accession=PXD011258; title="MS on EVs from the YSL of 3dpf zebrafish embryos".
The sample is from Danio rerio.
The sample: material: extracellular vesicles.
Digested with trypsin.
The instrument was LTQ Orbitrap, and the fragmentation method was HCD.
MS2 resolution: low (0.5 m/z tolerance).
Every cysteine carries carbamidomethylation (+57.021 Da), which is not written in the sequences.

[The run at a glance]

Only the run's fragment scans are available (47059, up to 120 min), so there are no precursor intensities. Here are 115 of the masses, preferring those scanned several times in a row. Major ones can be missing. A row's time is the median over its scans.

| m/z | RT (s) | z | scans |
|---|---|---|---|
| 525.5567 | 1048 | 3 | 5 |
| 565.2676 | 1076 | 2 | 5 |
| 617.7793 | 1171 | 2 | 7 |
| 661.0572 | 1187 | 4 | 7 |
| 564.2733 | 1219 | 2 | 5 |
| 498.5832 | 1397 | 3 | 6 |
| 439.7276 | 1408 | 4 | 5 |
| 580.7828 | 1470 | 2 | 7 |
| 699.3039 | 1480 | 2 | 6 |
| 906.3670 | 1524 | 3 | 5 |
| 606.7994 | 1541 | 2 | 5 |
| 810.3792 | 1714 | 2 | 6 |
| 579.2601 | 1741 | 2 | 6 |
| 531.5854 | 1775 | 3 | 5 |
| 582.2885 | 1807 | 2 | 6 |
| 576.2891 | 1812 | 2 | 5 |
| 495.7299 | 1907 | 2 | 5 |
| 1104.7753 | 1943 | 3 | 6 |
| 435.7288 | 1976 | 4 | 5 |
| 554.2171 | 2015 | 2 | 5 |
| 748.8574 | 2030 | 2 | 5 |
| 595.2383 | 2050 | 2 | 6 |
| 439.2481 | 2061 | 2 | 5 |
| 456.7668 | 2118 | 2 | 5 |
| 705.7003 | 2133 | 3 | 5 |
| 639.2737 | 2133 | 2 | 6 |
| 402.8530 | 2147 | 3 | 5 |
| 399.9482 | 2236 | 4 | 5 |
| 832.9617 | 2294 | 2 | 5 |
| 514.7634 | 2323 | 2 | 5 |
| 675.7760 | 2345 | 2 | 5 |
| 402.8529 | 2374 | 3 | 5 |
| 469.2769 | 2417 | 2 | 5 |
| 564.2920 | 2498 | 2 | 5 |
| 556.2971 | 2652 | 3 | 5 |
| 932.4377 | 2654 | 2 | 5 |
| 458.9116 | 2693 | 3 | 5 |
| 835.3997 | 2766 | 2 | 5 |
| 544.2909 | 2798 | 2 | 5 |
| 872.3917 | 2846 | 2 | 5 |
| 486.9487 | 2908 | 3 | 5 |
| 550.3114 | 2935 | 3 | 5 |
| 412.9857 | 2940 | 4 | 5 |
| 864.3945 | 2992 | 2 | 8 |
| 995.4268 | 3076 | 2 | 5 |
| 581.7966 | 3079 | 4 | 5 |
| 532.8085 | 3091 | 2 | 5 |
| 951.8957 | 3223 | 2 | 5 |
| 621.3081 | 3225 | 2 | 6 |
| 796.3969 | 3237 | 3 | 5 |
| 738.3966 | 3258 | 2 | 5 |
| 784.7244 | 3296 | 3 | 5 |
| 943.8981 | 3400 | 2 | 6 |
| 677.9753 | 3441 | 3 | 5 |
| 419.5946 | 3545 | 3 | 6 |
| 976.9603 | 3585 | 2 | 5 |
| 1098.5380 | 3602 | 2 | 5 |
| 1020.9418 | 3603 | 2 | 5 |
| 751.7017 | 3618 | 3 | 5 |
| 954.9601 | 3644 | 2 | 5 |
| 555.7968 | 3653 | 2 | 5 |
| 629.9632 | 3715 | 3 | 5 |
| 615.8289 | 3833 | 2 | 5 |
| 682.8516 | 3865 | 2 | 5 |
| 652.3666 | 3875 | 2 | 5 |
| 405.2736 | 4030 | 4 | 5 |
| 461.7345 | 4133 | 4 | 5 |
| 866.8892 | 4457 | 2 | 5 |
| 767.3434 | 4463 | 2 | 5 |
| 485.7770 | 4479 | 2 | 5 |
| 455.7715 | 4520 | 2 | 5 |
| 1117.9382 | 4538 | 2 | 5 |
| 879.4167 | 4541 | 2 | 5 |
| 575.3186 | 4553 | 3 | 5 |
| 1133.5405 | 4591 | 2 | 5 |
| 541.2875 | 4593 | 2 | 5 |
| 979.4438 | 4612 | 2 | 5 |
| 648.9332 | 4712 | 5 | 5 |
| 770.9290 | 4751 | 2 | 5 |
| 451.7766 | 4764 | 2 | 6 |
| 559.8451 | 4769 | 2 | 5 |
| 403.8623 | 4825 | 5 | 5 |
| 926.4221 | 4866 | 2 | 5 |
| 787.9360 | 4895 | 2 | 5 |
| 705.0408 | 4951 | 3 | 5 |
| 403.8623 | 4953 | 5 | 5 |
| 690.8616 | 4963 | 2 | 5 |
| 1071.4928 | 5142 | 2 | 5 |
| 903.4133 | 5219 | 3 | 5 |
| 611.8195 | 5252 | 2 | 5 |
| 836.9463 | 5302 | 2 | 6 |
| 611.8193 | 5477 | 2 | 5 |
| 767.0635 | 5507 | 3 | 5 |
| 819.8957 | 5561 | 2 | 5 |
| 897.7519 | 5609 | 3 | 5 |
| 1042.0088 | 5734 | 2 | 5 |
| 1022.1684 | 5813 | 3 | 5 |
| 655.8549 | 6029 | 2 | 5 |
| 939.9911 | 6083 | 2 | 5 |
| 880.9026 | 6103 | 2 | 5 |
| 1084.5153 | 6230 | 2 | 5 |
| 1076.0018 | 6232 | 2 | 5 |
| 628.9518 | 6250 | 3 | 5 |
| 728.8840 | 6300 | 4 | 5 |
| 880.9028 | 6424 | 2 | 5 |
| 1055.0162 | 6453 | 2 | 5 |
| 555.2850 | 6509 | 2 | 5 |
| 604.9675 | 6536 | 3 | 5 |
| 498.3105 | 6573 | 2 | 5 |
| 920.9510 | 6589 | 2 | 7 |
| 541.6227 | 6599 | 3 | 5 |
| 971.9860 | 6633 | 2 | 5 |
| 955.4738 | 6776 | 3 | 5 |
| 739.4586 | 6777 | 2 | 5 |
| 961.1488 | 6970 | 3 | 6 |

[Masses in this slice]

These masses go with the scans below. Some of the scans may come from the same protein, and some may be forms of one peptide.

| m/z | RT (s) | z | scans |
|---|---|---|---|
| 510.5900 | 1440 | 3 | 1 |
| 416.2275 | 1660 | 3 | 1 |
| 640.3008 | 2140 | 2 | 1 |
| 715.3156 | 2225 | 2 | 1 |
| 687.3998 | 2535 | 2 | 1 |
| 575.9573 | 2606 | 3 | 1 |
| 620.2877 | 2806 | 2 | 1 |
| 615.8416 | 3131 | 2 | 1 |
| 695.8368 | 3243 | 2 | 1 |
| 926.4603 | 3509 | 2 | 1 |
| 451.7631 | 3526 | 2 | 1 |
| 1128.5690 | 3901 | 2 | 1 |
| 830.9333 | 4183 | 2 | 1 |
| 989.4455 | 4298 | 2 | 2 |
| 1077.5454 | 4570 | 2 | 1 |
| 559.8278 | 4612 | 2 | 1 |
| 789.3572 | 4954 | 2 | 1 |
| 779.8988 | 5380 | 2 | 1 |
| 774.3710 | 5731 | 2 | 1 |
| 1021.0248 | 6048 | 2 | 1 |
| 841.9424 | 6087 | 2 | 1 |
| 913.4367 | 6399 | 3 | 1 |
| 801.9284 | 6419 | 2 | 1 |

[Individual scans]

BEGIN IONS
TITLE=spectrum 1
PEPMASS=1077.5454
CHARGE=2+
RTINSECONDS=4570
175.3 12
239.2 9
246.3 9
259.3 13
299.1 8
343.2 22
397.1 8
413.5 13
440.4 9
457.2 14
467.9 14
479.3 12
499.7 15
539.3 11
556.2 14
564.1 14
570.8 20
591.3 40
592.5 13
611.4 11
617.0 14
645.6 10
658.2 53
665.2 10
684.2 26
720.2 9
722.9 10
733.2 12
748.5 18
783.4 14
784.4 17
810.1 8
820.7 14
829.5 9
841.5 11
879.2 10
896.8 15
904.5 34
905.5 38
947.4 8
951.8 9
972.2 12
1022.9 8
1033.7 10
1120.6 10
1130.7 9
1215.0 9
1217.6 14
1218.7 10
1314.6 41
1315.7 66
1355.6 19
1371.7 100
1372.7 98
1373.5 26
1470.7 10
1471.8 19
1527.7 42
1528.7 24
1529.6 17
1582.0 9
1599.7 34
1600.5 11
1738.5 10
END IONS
Peak annotations: 591.3 -> y5 | 904.5 -> y8 +PSE | 1120.6 -> y10 +SE | 1217.6 -> y11 +P | 1314.6 -> y12 +P | 658.2 -> y12^2+ | 1371.7 -> y13 +G | 1470.7 -> y14 +V | 1527.7 -> y15 +G | 556.2 -> b6 | 684.2 -> b8 +AG | 783.4 -> b9 +V | 539.3 -> b6-17 | 343.2 -> a4 | 457.2 -> a5 | 592.5 -> y5 13C | 1218.7 -> y11 13C | 1372.7 -> y13 13C | 1528.7 -> y15 13C
Leading candidate: VSAINAAGVGPPSEPSEPTFAR
Est. probability: 99%
Protein: Titin isoform X4 (ttn.1, A0AC58GHI6)

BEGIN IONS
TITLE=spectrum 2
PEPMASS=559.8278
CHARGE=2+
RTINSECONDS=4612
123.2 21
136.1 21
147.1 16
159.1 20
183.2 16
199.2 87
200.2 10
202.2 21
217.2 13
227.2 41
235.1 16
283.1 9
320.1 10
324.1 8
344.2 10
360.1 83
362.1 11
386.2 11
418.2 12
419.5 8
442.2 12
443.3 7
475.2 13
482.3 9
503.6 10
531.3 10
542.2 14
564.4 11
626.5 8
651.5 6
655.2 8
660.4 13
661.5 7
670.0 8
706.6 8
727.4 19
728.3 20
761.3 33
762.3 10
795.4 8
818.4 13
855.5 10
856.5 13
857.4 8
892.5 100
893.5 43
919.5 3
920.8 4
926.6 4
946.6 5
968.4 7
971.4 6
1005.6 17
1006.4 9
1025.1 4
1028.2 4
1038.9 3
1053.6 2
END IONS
Peak annotations: 147.1 -> y1 +K | 418.2 -> y4 +VTA | 531.3 -> y5 +L | 660.4 -> y6 +E | 761.3 -> y7 +T | 892.5 -> y8 +M | 1005.6 -> y9 +I | 227.2 -> b2 +II | 199.2 -> a2 | 661.5 -> y6 13C | 762.3 -> y7 13C | 893.5 -> y8 13C | 1006.4 -> y9 13C
Leading candidate: IIMTELVTAK
Est. probability: 99%
Protein: Titin isoform X4 (ttn.1, A0AC58GHI6)

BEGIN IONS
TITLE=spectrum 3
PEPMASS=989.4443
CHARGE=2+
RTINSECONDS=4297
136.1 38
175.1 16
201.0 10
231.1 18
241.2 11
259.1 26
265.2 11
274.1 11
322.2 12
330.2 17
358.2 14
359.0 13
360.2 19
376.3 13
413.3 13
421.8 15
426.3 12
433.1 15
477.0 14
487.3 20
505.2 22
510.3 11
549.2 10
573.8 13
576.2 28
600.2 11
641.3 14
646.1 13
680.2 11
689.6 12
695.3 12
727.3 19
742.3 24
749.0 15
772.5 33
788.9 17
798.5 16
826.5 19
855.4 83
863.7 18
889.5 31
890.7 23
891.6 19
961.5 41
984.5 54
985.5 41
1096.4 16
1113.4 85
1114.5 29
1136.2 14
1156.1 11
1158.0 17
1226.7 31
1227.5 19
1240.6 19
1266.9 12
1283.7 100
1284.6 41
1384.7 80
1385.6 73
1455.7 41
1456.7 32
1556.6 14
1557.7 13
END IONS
Peak annotations: 175.1 -> y1 +R | 322.2 -> y2 +F | 727.3 -> y5 +NYQ | 798.5 -> y6 +A | 855.4 -> y7 +G | 984.5 -> y8 +E | 1113.4 -> y9 +E | 1226.7 -> y10 +L | 1283.7 -> y11 +G | 1384.7 -> y12 +T | 1455.7 -> y13 +A | 1556.6 -> y14 +T | 259.1 -> b2 +EE | 695.3 -> b6 | 241.2 -> b2-18 | 505.2 -> b4-18 | 576.2 -> b5-18 | 231.1 -> a2 | 136.1 -> immonium Y | 985.5 -> y8 13C | 1114.5 -> y9 13C | 1227.5 -> y10 13C | 1284.6 -> y11 13C | 1385.6 -> y12 13C | 1456.7 -> y13 13C | 1557.7 -> y14 13C
Leading candidate: EEYTATGLEEGANYQFR
Est. probability: 99%
Protein: Titin isoform X4 (ttn.1, A0AC58GHI6)

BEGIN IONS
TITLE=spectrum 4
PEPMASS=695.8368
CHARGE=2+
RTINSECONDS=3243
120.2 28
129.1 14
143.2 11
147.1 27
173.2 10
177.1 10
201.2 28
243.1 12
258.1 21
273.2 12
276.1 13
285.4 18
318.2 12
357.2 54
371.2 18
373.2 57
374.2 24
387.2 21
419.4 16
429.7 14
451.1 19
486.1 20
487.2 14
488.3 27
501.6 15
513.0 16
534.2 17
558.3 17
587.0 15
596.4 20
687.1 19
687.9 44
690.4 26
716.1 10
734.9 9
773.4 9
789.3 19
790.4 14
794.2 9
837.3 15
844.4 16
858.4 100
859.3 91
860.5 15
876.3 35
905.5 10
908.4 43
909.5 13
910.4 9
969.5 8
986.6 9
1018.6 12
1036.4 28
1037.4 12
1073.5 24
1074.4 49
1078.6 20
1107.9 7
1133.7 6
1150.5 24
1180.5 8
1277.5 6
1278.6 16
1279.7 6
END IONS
Peak annotations: 147.1 -> y1 +K | 276.1 -> y2 +E | 373.2 -> y3 +P | 858.4 -> y7 | 429.7 -> y7^2+ | 986.6 -> y8 +Q | 1073.5 -> y9 +S | 1277.5 -> y11 +GF | 318.2 -> b3 +IGF | 1018.6 -> b9 | 129.1 -> y1-18 | 258.1 -> y2-18 | 969.5 -> y8-17 | 387.2 -> b4-18 | 773.4 -> b7-17 | 143.2 -> a2 | 687.1 -> precursor-18^2+ | 120.2 -> immonium F
Leading candidate: IGFSQPCEVPEK
Est. probability: 99%
Protein: Titin isoform X4 (ttn.1, A0AC58GHI6)

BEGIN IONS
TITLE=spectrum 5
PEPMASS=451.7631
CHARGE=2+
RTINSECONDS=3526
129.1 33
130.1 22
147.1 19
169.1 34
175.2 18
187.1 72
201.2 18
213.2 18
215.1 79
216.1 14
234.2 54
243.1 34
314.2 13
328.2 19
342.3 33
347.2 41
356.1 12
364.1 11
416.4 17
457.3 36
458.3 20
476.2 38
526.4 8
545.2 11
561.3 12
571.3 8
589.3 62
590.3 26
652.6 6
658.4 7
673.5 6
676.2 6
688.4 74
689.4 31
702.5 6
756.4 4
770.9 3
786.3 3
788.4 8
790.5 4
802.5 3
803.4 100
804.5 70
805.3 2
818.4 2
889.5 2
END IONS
Peak annotations: 147.1 -> y1 +K | 234.2 -> y2 +S | 347.2 -> y3 +I | 476.2 -> y4 +E | 589.3 -> y5 +L | 688.4 -> y6 +V | 803.4 -> y7 +D | 215.1 -> b2 +VD | 314.2 -> b3 +V | 756.4 -> b7 | 129.1 -> y1-18 | 571.3 -> y5-18 | 187.1 -> a2 | 590.3 -> y5 13C | 689.4 -> y6 13C
Leading candidate: VDVLEISK
Est. probability: 99%
Protein: Titin isoform X4 (ttn.1, A0AC58GHI6)

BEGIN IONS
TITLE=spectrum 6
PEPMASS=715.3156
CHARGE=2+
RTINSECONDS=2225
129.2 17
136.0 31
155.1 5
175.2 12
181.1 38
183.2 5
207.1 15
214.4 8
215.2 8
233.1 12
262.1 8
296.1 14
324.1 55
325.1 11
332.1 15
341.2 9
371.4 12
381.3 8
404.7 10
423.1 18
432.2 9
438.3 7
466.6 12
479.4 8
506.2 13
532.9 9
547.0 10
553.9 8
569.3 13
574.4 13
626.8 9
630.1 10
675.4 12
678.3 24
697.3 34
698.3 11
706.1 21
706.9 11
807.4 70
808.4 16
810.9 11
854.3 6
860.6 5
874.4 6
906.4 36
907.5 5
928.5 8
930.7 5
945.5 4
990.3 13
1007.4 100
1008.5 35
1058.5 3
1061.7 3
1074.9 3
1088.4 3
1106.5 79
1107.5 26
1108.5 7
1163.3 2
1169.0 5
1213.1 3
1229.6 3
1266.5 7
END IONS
Peak annotations: 175.2 -> y1 +R | 678.3 -> y6 | 807.4 -> y7 +E | 906.4 -> y8 +V | 1007.4 -> y9 +T | 1106.5 -> y10 +V | 553.9 -> y10^2+ | 1266.5 -> y11 +C | 324.1 -> b2 +YC | 423.1 -> b3 +V | 990.3 -> y9-17 | 1088.4 -> y10-18 | 506.2 -> b4-18 | 296.1 -> a2 | 706.1 -> precursor-18^2+ | 808.4 -> y7 13C | 907.5 -> y8 13C | 1008.5 -> y9 13C | 1107.5 -> y10 13C
Leading candidate: YCVTVENCTGAR
Est. probability: 99%
Protein: Titin isoform X4 (ttn.1, A0AC58GHI6)

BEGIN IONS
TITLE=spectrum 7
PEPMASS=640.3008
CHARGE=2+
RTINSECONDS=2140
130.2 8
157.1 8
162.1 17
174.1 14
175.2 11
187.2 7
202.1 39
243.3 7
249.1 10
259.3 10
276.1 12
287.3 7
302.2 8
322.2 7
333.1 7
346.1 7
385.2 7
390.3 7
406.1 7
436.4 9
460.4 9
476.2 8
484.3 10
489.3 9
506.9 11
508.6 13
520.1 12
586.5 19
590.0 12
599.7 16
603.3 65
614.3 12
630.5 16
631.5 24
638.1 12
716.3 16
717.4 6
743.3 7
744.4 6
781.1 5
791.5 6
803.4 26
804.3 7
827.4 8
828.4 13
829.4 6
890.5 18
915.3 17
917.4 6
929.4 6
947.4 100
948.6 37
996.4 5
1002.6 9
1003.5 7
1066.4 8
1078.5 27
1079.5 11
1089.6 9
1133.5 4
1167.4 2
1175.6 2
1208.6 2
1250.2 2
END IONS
Peak annotations: 276.1 -> y2 +TR | 603.3 -> y5 +PTE | 716.3 -> y6 +L | 803.4 -> y7 +S | 890.5 -> y8 +S | 947.4 -> y9 +G | 1078.5 -> y10 +M | 202.1 -> b2 +NS | 333.1 -> b3 +M | 390.3 -> b4 +G | 157.1 -> y1-18 | 929.4 -> y9-18 | 174.1 -> a2 | 631.5 -> precursor-18^2+ | 717.4 -> y6 13C | 804.3 -> y7 13C | 1079.5 -> y10 13C
Leading candidate: NSMGSSLPTETR
Est. probability: 99%
Protein: Titin isoform X4 (ttn.1, A0AC58GHI6)

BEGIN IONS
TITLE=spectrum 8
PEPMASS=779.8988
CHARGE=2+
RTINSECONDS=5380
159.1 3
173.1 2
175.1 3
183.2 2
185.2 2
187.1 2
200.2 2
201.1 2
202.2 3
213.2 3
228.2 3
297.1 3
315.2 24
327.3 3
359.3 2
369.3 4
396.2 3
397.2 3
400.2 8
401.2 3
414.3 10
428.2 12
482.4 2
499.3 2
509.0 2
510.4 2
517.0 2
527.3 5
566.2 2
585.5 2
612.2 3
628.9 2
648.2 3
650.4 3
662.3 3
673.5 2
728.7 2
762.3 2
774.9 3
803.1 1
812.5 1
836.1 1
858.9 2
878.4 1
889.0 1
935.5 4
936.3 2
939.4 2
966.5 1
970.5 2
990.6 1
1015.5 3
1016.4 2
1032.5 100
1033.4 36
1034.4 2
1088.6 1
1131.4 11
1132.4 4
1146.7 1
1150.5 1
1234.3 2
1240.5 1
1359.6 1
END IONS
Peak annotations: 175.1 -> y1 +R | 648.2 -> y4 +YYF | 935.5 -> y7 +GTE | 1032.5 -> y8 +P | 1131.4 -> y9 +V | 566.2 -> y9^2+ | 315.2 -> b3 +ISN | 428.2 -> b4 +L | 527.3 -> b5 +V | 1015.5 -> y8-17 | 297.1 -> b3-18 | 173.1 -> a2 | 400.2 -> a4 | 1016.4 -> y8-17 13C | 1033.4 -> y8 13C | 1132.4 -> y9 13C
Leading candidate: ISNLVPGTEYYFR
Est. probability: 99%
Protein: Titin isoform X4 (ttn.1, A0AC58GHI6)

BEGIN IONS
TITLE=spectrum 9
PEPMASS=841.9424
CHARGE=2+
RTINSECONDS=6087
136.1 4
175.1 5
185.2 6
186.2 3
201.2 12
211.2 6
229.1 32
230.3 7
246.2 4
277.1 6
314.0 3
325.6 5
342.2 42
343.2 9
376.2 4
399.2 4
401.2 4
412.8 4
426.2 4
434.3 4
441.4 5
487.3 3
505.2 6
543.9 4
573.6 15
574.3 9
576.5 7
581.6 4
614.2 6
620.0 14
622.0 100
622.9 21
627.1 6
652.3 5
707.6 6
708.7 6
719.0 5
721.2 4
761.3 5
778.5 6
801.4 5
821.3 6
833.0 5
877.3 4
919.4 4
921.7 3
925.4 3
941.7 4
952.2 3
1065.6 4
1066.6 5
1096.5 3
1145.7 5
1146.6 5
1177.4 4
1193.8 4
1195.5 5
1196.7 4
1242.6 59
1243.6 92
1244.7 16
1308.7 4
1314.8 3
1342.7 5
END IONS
Peak annotations: 175.1 -> y1 +R | 505.2 -> y4 +VAC | 919.4 -> y8 | 1145.7 -> y10 +PE | 573.6 -> y10^2+ | 1242.6 -> y11 +P | 622.0 -> y11^2+ | 229.1 -> b2 +DI | 342.2 -> b3 +L | 487.3 -> y4-18 | 211.2 -> b2-18 | 201.2 -> a2 | 833.0 -> precursor-18^2+
Leading candidate: DILVPPEVTVDVACR
Est. probability: 98%
Protein: Titin isoform X4 (ttn.1, A0AC58GHI6)

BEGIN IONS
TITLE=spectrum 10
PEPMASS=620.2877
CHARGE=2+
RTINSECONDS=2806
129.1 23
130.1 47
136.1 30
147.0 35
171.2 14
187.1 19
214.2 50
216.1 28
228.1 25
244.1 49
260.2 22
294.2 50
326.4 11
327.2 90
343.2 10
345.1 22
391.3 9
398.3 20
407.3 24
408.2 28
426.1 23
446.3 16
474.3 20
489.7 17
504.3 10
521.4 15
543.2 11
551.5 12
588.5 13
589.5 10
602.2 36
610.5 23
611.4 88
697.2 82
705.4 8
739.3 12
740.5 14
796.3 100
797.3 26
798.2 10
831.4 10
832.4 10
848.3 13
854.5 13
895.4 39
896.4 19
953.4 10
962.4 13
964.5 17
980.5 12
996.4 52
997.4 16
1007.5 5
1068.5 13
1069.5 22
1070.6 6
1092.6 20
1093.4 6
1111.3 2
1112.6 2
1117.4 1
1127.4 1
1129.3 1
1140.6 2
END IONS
Peak annotations: 147.0 -> y1 +K | 408.2 -> y3 +CT | 697.2 -> y6 +SSD | 796.3 -> y7 +V | 895.4 -> y8 +V | 996.4 -> y9 +T | 244.1 -> b2 +GW | 345.1 -> b3 +T | 543.2 -> b5 +VV | 832.4 -> b8 +SSD | 1093.4 -> b10 +CT | 129.1 -> y1-18 | 327.2 -> b3-18 | 426.1 -> b4-18 | 216.1 -> a2 | 611.4 -> precursor-18^2+ | 797.3 -> y7 13C | 896.4 -> y8 13C | 997.4 -> y9 13C
Leading candidate: GWTVVSSDCTK
Est. probability: 99%
Protein: Titin isoform X4 (ttn.1, A0AC58GHI6)

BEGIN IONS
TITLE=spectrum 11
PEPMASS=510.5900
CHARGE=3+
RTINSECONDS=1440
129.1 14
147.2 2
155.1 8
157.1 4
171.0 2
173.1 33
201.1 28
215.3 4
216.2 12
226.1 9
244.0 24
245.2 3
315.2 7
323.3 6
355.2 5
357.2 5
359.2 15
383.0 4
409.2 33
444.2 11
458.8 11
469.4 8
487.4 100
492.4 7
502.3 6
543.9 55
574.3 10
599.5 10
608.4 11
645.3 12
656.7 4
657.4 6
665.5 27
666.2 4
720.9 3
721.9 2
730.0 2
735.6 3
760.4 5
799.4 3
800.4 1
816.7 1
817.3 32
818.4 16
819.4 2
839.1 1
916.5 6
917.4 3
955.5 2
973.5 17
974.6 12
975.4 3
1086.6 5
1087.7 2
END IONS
Peak annotations: 359.2 -> y3 +PSR | 574.3 -> y5 +SK | 645.3 -> y6 +A | 323.3 -> y6^2+ | 760.4 -> y7 +D | 817.3 -> y8 +G | 409.2 -> y8^2+ | 916.5 -> y9 +V | 458.8 -> y9^2+ | 973.5 -> y10 +G | 1086.6 -> y11 +I | 543.9 -> y11^2+ | 608.4 -> y12^2+ +E | 665.5 -> y13^2+ +N | 730.0 -> y14^2+ +E | 201.1 -> b2 +AE | 315.2 -> b3 +N | 444.2 -> b4 +E | 157.1 -> y1-18 | 799.4 -> y8-18 | 955.5 -> y10-18 | 599.5 -> y12-18^2+ | 720.9 -> y14-18^2+ | 173.1 -> a2 | 244.0 -> y4^2+ or y2-18 | 487.4 -> y10^2+ or y4 | 800.4 -> y8-18 13C | 818.4 -> y8 13C | 917.4 -> y9 13C | 974.6 -> y10 13C | 1087.7 -> y11 13C
Leading candidate: AENEIGVGDASKPSR
Est. probability: 99%
Protein: Titin isoform X4 (ttn.1, A0AC58GHI6)

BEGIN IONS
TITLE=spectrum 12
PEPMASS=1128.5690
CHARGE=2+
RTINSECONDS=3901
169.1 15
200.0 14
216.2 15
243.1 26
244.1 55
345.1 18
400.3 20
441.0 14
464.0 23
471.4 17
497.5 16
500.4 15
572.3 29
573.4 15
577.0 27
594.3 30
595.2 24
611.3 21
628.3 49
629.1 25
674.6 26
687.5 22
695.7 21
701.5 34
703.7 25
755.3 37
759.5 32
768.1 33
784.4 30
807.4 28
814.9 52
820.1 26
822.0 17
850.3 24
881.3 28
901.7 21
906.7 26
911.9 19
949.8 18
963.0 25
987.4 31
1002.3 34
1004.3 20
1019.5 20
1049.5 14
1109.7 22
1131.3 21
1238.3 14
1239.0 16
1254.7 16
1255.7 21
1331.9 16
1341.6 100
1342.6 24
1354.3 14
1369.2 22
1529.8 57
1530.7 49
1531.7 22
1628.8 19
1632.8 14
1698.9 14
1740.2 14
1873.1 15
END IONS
Peak annotations: 244.1 -> y2 +PK | 345.1 -> y3 +T | 572.3 -> y6 +GAV | 701.5 -> y7 +E | 1254.7 -> y12 | 1341.6 -> y13 +S | 1529.8 -> y15 +GM | 1628.8 -> y16 +V | 814.9 -> y16^2+ | 500.4 -> b5 | 628.3 -> b6 +Q | 784.4 -> b8 +VG | 1002.3 -> b10 +MS | 169.1 -> b2-18 | 611.3 -> b6-17 | 573.4 -> y6 13C | 629.1 -> b6 13C | 1342.6 -> y13 13C | 1530.7 -> y15 13C
Leading candidate: VSAQNQVGMSQPTNLEGAVTPK
Est. probability: 99%
Protein: Titin isoform X4 (ttn.1, A0AC58GHI6)

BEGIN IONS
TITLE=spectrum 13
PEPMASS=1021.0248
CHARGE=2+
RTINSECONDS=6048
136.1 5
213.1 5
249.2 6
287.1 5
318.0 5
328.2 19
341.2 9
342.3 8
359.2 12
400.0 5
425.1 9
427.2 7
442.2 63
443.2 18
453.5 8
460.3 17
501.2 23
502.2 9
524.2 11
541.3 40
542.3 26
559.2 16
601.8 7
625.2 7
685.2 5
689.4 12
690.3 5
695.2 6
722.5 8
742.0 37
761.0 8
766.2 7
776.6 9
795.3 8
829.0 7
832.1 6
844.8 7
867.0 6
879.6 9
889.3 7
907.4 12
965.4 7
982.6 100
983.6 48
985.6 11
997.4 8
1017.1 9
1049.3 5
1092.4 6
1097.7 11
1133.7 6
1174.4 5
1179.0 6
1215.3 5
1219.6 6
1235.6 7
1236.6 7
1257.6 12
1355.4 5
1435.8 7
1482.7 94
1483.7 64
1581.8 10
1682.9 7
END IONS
Peak annotations: 689.4 -> y6 | 982.6 -> y9 +PPV | 1097.7 -> y10 +D | 1257.6 -> y11 +C | 1482.7 -> y14 +PGA | 742.0 -> y14^2+ | 1581.8 -> y15 +V | 1682.9 -> y16 +T | 359.2 -> b3 +NPF | 460.3 -> b4 +T | 559.2 -> b5 +V | 341.2 -> b3-18 | 442.2 -> b4-18 | 541.3 -> b5-18 | 695.2 -> b7-18 | 766.2 -> b8-18 | 1235.6 -> b12-18 | 690.3 -> y6 13C | 983.6 -> y9 13C | 1483.7 -> y14 13C
Leading candidate: NPFTVPGACDPPVLTNITK
Est. probability: 90%
Protein: Titin isoform X4 (ttn.1, A0AC58GHI6)

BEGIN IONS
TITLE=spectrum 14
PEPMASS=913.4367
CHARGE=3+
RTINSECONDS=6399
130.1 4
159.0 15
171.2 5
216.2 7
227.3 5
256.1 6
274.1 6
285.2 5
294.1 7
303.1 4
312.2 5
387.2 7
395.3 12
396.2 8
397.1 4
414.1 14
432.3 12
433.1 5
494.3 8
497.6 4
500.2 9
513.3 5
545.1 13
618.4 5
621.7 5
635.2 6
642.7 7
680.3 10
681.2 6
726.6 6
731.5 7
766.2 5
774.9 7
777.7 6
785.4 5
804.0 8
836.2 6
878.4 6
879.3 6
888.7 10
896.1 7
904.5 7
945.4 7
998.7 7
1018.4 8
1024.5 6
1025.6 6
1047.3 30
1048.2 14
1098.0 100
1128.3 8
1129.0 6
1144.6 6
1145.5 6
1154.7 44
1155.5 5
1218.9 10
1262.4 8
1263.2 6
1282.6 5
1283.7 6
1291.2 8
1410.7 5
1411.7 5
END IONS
Peak annotations: 294.1 -> y2 +FK | 395.3 -> y3 +T | 494.3 -> y4 +V | 680.3 -> y5 +W | 1024.5 -> y9 | 1282.6 -> y11 +EE | 1410.7 -> y12 +Q | 888.7 -> y15^2+ +VEH | 1018.4 -> y17^2+ +FI | 1047.3 -> y18^2+ +G | 1218.9 -> y21^2+ +EIT | 303.1 -> b4 | 432.3 -> b5 +E | 545.1 -> b6 +I | 130.1 -> y1-17 | 878.4 -> y7-18 | 285.2 -> b4-18 | 414.1 -> b5-18 | 433.1 -> b5 13C
Leading candidate: TGGSEITGFIVEHQEEGATDWVTFK
Est. probability: 99%
Protein: Titin isoform X4 (ttn.1, A0AC58GHI6)

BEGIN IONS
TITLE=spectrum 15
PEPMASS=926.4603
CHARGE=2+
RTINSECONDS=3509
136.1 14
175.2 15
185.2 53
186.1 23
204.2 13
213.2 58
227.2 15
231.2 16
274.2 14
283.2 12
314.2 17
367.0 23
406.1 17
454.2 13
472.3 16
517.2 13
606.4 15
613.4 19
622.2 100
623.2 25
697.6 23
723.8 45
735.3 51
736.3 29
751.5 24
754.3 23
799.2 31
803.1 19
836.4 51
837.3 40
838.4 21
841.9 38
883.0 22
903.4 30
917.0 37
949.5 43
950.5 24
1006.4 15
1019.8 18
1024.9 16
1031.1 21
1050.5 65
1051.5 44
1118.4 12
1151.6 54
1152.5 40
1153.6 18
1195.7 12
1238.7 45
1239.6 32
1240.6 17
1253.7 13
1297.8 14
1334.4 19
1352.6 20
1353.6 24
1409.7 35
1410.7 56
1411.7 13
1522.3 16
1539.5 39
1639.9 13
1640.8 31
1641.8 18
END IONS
Peak annotations: 175.2 -> y1 +R | 406.1 -> y3 +CA | 622.2 -> y5 +SE | 735.3 -> y6 +I | 836.4 -> y7 +T | 949.5 -> y8 +L | 1050.5 -> y9 +T | 1151.6 -> y10 +T | 1238.7 -> y11 +S | 1352.6 -> y12 +N | 1409.7 -> y13 +G | 1639.9 -> y15 +TE | 213.2 -> b2 +IV | 314.2 -> b3 +T | 903.4 -> b9 | 517.2 -> y4-18 | 185.2 -> a2 | 472.3 -> a5 | 917.0 -> precursor-18^2+ | 623.2 -> y5 13C | 736.3 -> y6 13C | 950.5 -> y8 13C | 1051.5 -> y9 13C | 1152.5 -> y10 13C | 1239.6 -> y11 13C
Leading candidate: IVTEGNSTTLTISECAR
Est. probability: 99%
Protein: Titin isoform X4 (ttn.1, A0AC58GHI6)

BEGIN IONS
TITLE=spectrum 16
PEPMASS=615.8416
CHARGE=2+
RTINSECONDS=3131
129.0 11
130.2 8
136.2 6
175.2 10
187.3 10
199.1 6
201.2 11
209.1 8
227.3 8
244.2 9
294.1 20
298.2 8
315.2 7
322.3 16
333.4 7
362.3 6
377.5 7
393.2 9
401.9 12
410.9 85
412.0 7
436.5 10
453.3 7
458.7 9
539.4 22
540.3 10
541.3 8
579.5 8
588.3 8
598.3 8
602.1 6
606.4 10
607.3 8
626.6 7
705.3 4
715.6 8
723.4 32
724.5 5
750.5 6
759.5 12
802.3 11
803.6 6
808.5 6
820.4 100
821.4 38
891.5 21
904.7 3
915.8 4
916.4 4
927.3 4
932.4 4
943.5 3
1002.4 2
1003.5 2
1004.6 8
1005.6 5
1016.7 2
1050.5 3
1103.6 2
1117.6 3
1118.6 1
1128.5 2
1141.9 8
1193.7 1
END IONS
Peak annotations: 244.2 -> y2 +PK | 539.4 -> y5 +PPT | 723.4 -> y7 +PS | 362.3 -> y7^2+ | 820.4 -> y8 +P | 410.9 -> y8^2+ | 891.5 -> y9 +A | 1004.6 -> y10 +I | 129.0 -> y1-18 | 705.3 -> y7-18 | 401.9 -> y8-18^2+ | 209.1 -> b2-18 | 322.3 -> b3-18 | 393.2 -> b4-18 | 588.3 -> b6-17 | 199.1 -> a2 | 540.3 -> y5 13C | 724.5 -> y7 13C | 821.4 -> y8 13C | 1005.6 -> y10 13C
Leading candidate: EPIAPPSPPTPK
Est. probability: 99%
Protein: Titin isoform X4 (ttn.1, A0AC58GHI6)

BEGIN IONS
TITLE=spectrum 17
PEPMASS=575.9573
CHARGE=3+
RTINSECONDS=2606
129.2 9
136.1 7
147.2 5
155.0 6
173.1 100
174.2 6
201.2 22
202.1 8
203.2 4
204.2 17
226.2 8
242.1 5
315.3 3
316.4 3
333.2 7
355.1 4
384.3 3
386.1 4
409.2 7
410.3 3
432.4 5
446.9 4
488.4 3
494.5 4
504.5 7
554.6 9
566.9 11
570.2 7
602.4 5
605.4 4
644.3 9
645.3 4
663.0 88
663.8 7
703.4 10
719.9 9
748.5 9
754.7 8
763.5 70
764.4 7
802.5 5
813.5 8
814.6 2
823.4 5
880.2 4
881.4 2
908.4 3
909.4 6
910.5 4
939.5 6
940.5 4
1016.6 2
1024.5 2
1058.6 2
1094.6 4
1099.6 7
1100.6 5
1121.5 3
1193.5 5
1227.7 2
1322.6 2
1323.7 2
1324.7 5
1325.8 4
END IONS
Peak annotations: 147.2 -> y1 +K | 204.2 -> y2 +G | 333.2 -> y3 +E | 432.4 -> y4 +V | 602.4 -> y6 +GL | 703.4 -> y7 +T | 802.5 -> y8 +V | 1099.6 -> y10 +CH | 1227.7 -> y11 +Q | 1324.7 -> y12 +P | 663.0 -> y12^2+ | 719.9 -> y13^2+ +N | 763.5 -> y14^2+ +S | 201.2 -> b2 +TV | 129.2 -> y1-18 | 315.3 -> y3-18 | 384.3 -> b4-18 | 554.6 -> b10-17^2+ | 173.1 -> a2 | 1100.6 -> y10 13C | 1325.8 -> y12 13C
Leading candidate: TVSNPQCHVTGLVEGK
Est. probability: 99%
Protein: Titin isoform X4 (ttn.1, A0AC58GHI6)

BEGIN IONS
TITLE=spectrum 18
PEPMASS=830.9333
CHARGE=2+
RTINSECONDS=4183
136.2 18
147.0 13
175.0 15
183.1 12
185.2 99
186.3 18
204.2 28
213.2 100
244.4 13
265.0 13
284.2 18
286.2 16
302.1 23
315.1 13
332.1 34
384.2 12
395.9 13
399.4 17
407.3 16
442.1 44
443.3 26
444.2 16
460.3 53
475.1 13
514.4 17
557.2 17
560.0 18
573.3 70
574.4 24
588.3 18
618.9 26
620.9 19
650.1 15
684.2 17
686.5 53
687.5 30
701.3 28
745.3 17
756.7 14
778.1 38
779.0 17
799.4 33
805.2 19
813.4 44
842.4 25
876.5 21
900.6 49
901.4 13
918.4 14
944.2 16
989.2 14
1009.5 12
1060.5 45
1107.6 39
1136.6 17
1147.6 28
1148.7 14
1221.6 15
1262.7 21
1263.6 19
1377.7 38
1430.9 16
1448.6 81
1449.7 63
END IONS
Peak annotations: 147.0 -> y1 +K | 204.2 -> y2 +G | 332.1 -> y3 +Q | 460.3 -> y4 +Q | 573.3 -> y5 +I | 686.5 -> y6 +L | 799.4 -> y7 +L | 900.6 -> y8 +T | 1060.5 -> y9 +C | 1147.6 -> y10 +S | 1262.7 -> y11 +D | 1377.7 -> y12 +D | 1448.6 -> y13 +A | 213.2 -> b2 +LV | 284.2 -> b3 +A | 399.4 -> b4 +D | 514.4 -> b5 +D | 185.2 -> a2 | 574.4 -> y5 13C | 687.5 -> y6 13C | 901.4 -> y8 13C | 1148.7 -> y10 13C | 1263.6 -> y11 13C | 1449.7 -> y13 13C
Leading candidate: LVADDSCTLLIQQGK
Est. probability: 99%
Protein: Titin isoform X4 (ttn.1, A0AC58GHI6)

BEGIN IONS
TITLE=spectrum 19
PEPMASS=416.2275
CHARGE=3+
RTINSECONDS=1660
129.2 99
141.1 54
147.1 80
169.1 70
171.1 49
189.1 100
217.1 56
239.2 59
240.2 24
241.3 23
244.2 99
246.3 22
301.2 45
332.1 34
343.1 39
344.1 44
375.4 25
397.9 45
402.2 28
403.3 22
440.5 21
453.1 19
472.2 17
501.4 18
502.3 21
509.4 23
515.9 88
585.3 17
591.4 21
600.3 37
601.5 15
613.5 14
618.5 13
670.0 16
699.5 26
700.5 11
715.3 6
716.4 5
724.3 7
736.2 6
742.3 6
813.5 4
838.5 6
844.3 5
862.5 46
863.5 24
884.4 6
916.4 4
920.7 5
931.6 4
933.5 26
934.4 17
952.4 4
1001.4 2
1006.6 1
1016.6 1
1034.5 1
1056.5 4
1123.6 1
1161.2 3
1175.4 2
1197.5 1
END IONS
Peak annotations: 147.1 -> y1 +K | 246.3 -> y2 +V | 343.1 -> y3 +P | 472.2 -> y4 +E | 600.3 -> y5 +K | 699.5 -> y6 +V | 862.5 -> y7 +Y | 933.5 -> y8 +A | 515.9 -> y9^2+ +P | 344.1 -> y9^3+ | 217.1 -> b2 +SE | 453.1 -> b8^2+ | 1001.4 -> b9 +P | 501.4 -> b9^2+ | 916.4 -> y8-17 | 189.1 -> a2 | 601.5 -> y5 13C | 700.5 -> y6 13C | 863.5 -> y7 13C | 934.4 -> y8 13C
Leading candidate: SEPAYVKEPVK
Est. probability: 99%
Protein: Titin isoform X4 (ttn.1, A0AC58GHI6)

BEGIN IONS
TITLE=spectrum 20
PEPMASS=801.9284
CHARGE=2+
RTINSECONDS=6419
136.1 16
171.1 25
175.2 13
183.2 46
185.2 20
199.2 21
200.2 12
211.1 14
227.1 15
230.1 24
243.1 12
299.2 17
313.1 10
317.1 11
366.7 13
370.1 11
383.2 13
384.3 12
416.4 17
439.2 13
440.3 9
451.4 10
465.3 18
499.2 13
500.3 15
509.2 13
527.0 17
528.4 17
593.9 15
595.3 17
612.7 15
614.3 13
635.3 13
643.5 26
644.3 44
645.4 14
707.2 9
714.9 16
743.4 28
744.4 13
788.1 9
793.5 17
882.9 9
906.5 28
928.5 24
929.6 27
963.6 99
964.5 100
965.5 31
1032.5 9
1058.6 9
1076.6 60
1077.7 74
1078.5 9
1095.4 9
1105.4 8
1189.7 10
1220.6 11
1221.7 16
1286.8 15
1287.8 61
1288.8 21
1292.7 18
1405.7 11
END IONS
Peak annotations: 175.2 -> y1 +R | 416.4 -> y3 +IQ | 644.3 -> y5 +VE | 743.4 -> y6 +V | 906.5 -> y7 +Y | 963.6 -> y8 +G | 1076.6 -> y9 +L | 1189.7 -> y10 +I | 595.3 -> y10^2+ | 1286.8 -> y11 +P | 230.1 -> b3 +DGG | 317.1 -> b4 +S | 509.2 -> b6-18 | 499.2 -> a6 | 1058.6 -> b11 or y9-18 | 136.1 -> immonium Y | 645.4 -> y5 13C | 744.4 -> y6 13C
Leading candidate: DGGSPILGYVVEIQR
Est. probability: 99%
Protein: Titin isoform X4 (ttn.1, A0AC58GHI6)

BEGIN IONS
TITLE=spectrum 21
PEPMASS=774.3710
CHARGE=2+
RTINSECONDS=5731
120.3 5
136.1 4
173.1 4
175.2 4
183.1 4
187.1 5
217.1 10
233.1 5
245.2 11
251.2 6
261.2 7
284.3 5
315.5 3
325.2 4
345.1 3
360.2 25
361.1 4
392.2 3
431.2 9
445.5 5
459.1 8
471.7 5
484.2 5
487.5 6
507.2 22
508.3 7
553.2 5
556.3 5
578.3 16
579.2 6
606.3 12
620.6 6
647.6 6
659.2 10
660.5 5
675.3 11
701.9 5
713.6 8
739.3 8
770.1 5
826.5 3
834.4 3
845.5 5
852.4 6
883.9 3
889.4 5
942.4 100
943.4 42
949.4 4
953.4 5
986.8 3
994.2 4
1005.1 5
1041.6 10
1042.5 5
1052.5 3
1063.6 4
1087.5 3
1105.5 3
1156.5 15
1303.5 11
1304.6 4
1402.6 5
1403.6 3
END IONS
Peak annotations: 175.2 -> y1 +R | 659.2 -> y5 | 845.5 -> y7 +GE | 942.4 -> y8 +P | 471.7 -> y8^2+ | 1041.6 -> y9 +V | 1156.5 -> y10 +D | 1303.5 -> y11 +F | 245.2 -> b2 +FP | 392.2 -> b3 +F | 507.2 -> b4 +D | 606.3 -> b5 +V | 889.4 -> b8 +PGE | 431.2 -> y3-18 | 217.1 -> a2 | 578.3 -> a5 | 675.3 -> a6 | 508.3 -> b4 13C | 943.4 -> y8 13C | 1042.5 -> y9 13C | 1304.6 -> y11 13C
Leading candidate: FPFDVPGEPLNCR
Est. probability: 99%
Protein: Titin isoform X4 (ttn.1, A0AC58GHI6)

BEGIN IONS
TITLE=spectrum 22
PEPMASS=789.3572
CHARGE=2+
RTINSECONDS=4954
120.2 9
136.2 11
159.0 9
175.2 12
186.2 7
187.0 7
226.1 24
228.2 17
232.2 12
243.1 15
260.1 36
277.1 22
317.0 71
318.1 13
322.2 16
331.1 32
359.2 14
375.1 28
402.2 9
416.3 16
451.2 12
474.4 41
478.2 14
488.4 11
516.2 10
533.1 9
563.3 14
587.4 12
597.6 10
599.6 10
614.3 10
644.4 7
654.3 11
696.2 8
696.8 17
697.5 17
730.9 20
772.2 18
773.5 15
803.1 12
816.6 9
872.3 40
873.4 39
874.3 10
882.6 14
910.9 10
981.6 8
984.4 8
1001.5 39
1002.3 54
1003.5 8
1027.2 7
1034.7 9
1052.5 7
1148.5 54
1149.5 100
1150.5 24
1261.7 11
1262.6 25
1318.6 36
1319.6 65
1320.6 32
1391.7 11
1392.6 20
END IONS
Peak annotations: 175.2 -> y1 +R | 322.2 -> y2 +F | 451.2 -> y3 +E | 614.3 -> y4 +Y | 872.3 -> y7 +GNS | 1001.5 -> y8 +E | 1148.5 -> y9 +F | 1261.7 -> y10 +L | 1318.6 -> y11 +G | 260.1 -> b2 +VC | 317.0 -> b3 +G | 984.4 -> y8-17 | 232.2 -> a2 | 402.2 -> a4 | 136.2 -> immonium Y
Leading candidate: VCGLFEGNSYEFR
Est. probability: 99%
Protein: Titin isoform X4 (ttn.1, A0AC58GHI6)

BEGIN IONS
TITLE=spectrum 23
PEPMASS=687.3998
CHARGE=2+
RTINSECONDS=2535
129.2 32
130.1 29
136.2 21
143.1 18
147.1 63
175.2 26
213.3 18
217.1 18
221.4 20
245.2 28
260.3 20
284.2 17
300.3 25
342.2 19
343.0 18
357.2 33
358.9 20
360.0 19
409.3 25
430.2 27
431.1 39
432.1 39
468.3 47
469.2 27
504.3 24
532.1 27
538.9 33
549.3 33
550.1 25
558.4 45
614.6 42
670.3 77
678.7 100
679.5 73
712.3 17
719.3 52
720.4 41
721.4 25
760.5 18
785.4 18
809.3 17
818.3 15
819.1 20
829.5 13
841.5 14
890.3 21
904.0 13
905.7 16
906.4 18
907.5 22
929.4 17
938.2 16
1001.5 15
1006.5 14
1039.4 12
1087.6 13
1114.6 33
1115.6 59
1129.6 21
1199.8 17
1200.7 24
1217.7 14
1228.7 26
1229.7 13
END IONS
Peak annotations: 147.1 -> y1 +K | 260.3 -> y2 +I | 558.4 -> y5 +PSN | 712.3 -> y7 +GP | 809.3 -> y8 +P | 906.4 -> y9 +P | 504.3 -> y10^2+ +T | 1217.7 -> y12 +PI | 468.3 -> b4 | 719.3 -> b7 +PPG | 1114.6 -> b11 | 614.6 -> b12^2+ +I | 1200.7 -> y12-17 | 129.2 -> a1 or y1-18 | 357.2 -> y7^2+ or y3-17 | 678.7 -> precursor-18^2+
Leading candidate: RPITPPGPPSNIK
Est. probability: 99%
Protein: Titin isoform X4 (ttn.1, A0AC58GHI6)

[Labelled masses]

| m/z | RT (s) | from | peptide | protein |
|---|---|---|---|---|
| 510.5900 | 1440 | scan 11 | AENEIGVGDASKPSR | ttn.1 |
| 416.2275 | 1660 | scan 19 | SEPAYVKEPVK | ttn.1 |
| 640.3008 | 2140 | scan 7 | NSMGSSLPTETR | ttn.1 |
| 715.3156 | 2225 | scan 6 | YCVTVENCTGAR | ttn.1 |
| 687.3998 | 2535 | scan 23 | RPITPPGPPSNIK | ttn.1 |
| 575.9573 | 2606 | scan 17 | TVSNPQCHVTGLVEGK | ttn.1 |
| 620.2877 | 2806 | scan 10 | GWTVVSSDCTK | ttn.1 |
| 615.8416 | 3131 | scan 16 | EPIAPPSPPTPK | ttn.1 |
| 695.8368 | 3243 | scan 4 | IGFSQPCEVPEK | ttn.1 |
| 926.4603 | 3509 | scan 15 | IVTEGNSTTLTISECAR | ttn.1 |
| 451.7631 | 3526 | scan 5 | VDVLEISK | ttn.1 |
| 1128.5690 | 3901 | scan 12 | VSAQNQVGMSQPTNLEGAVTPK | ttn.1 |
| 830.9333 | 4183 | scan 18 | LVADDSCTLLIQQGK | ttn.1 |
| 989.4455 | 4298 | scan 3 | EEYTATGLEEGANYQFR | ttn.1 |
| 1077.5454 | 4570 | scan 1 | VSAINAAGVGPPSEPSEPTFAR | ttn.1 |
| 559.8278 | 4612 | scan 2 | IIMTELVTAK | ttn.1 |
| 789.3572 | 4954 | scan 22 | VCGLFEGNSYEFR | ttn.1 |
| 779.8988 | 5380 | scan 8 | ISNLVPGTEYYFR | ttn.1 |
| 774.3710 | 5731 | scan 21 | FPFDVPGEPLNCR | ttn.1 |
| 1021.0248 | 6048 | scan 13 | NPFTVPGACDPPVLTNITK | ttn.1 |
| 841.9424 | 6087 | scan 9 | DILVPPEVTVDVACR | ttn.1 |
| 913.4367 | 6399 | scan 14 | TGGSEITGFIVEHQEEGATDWVTFK | ttn.1 |
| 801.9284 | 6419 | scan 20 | DGGSPILGYVVEIQR | ttn.1 |

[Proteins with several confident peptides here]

- Scans 1, 2, 3, 4, 5, 6, 7, 8, 9, 10, 11, 12, 13, 14, 15, 16, 17, 18, 19, 20, 21, 22 and 23: 23 peptides of Titin isoform X4 (ttn.1, A0AC58GHI6). These scans cover residues 10418-10432, 10640-10673, 11134-11145, 11443-11453, 11681-11721, 11804-11820, 12011-12023, 12046-12058, 12077-12091, 12147-12161, 12293-12303, 12718-12732, 12823-12844, 13005-13017, 13051-13058, 13163-13174, 13188-13197, 13373-13385, 13535-13551, 13771-13789 and 13958-13969 of its 27519 residues.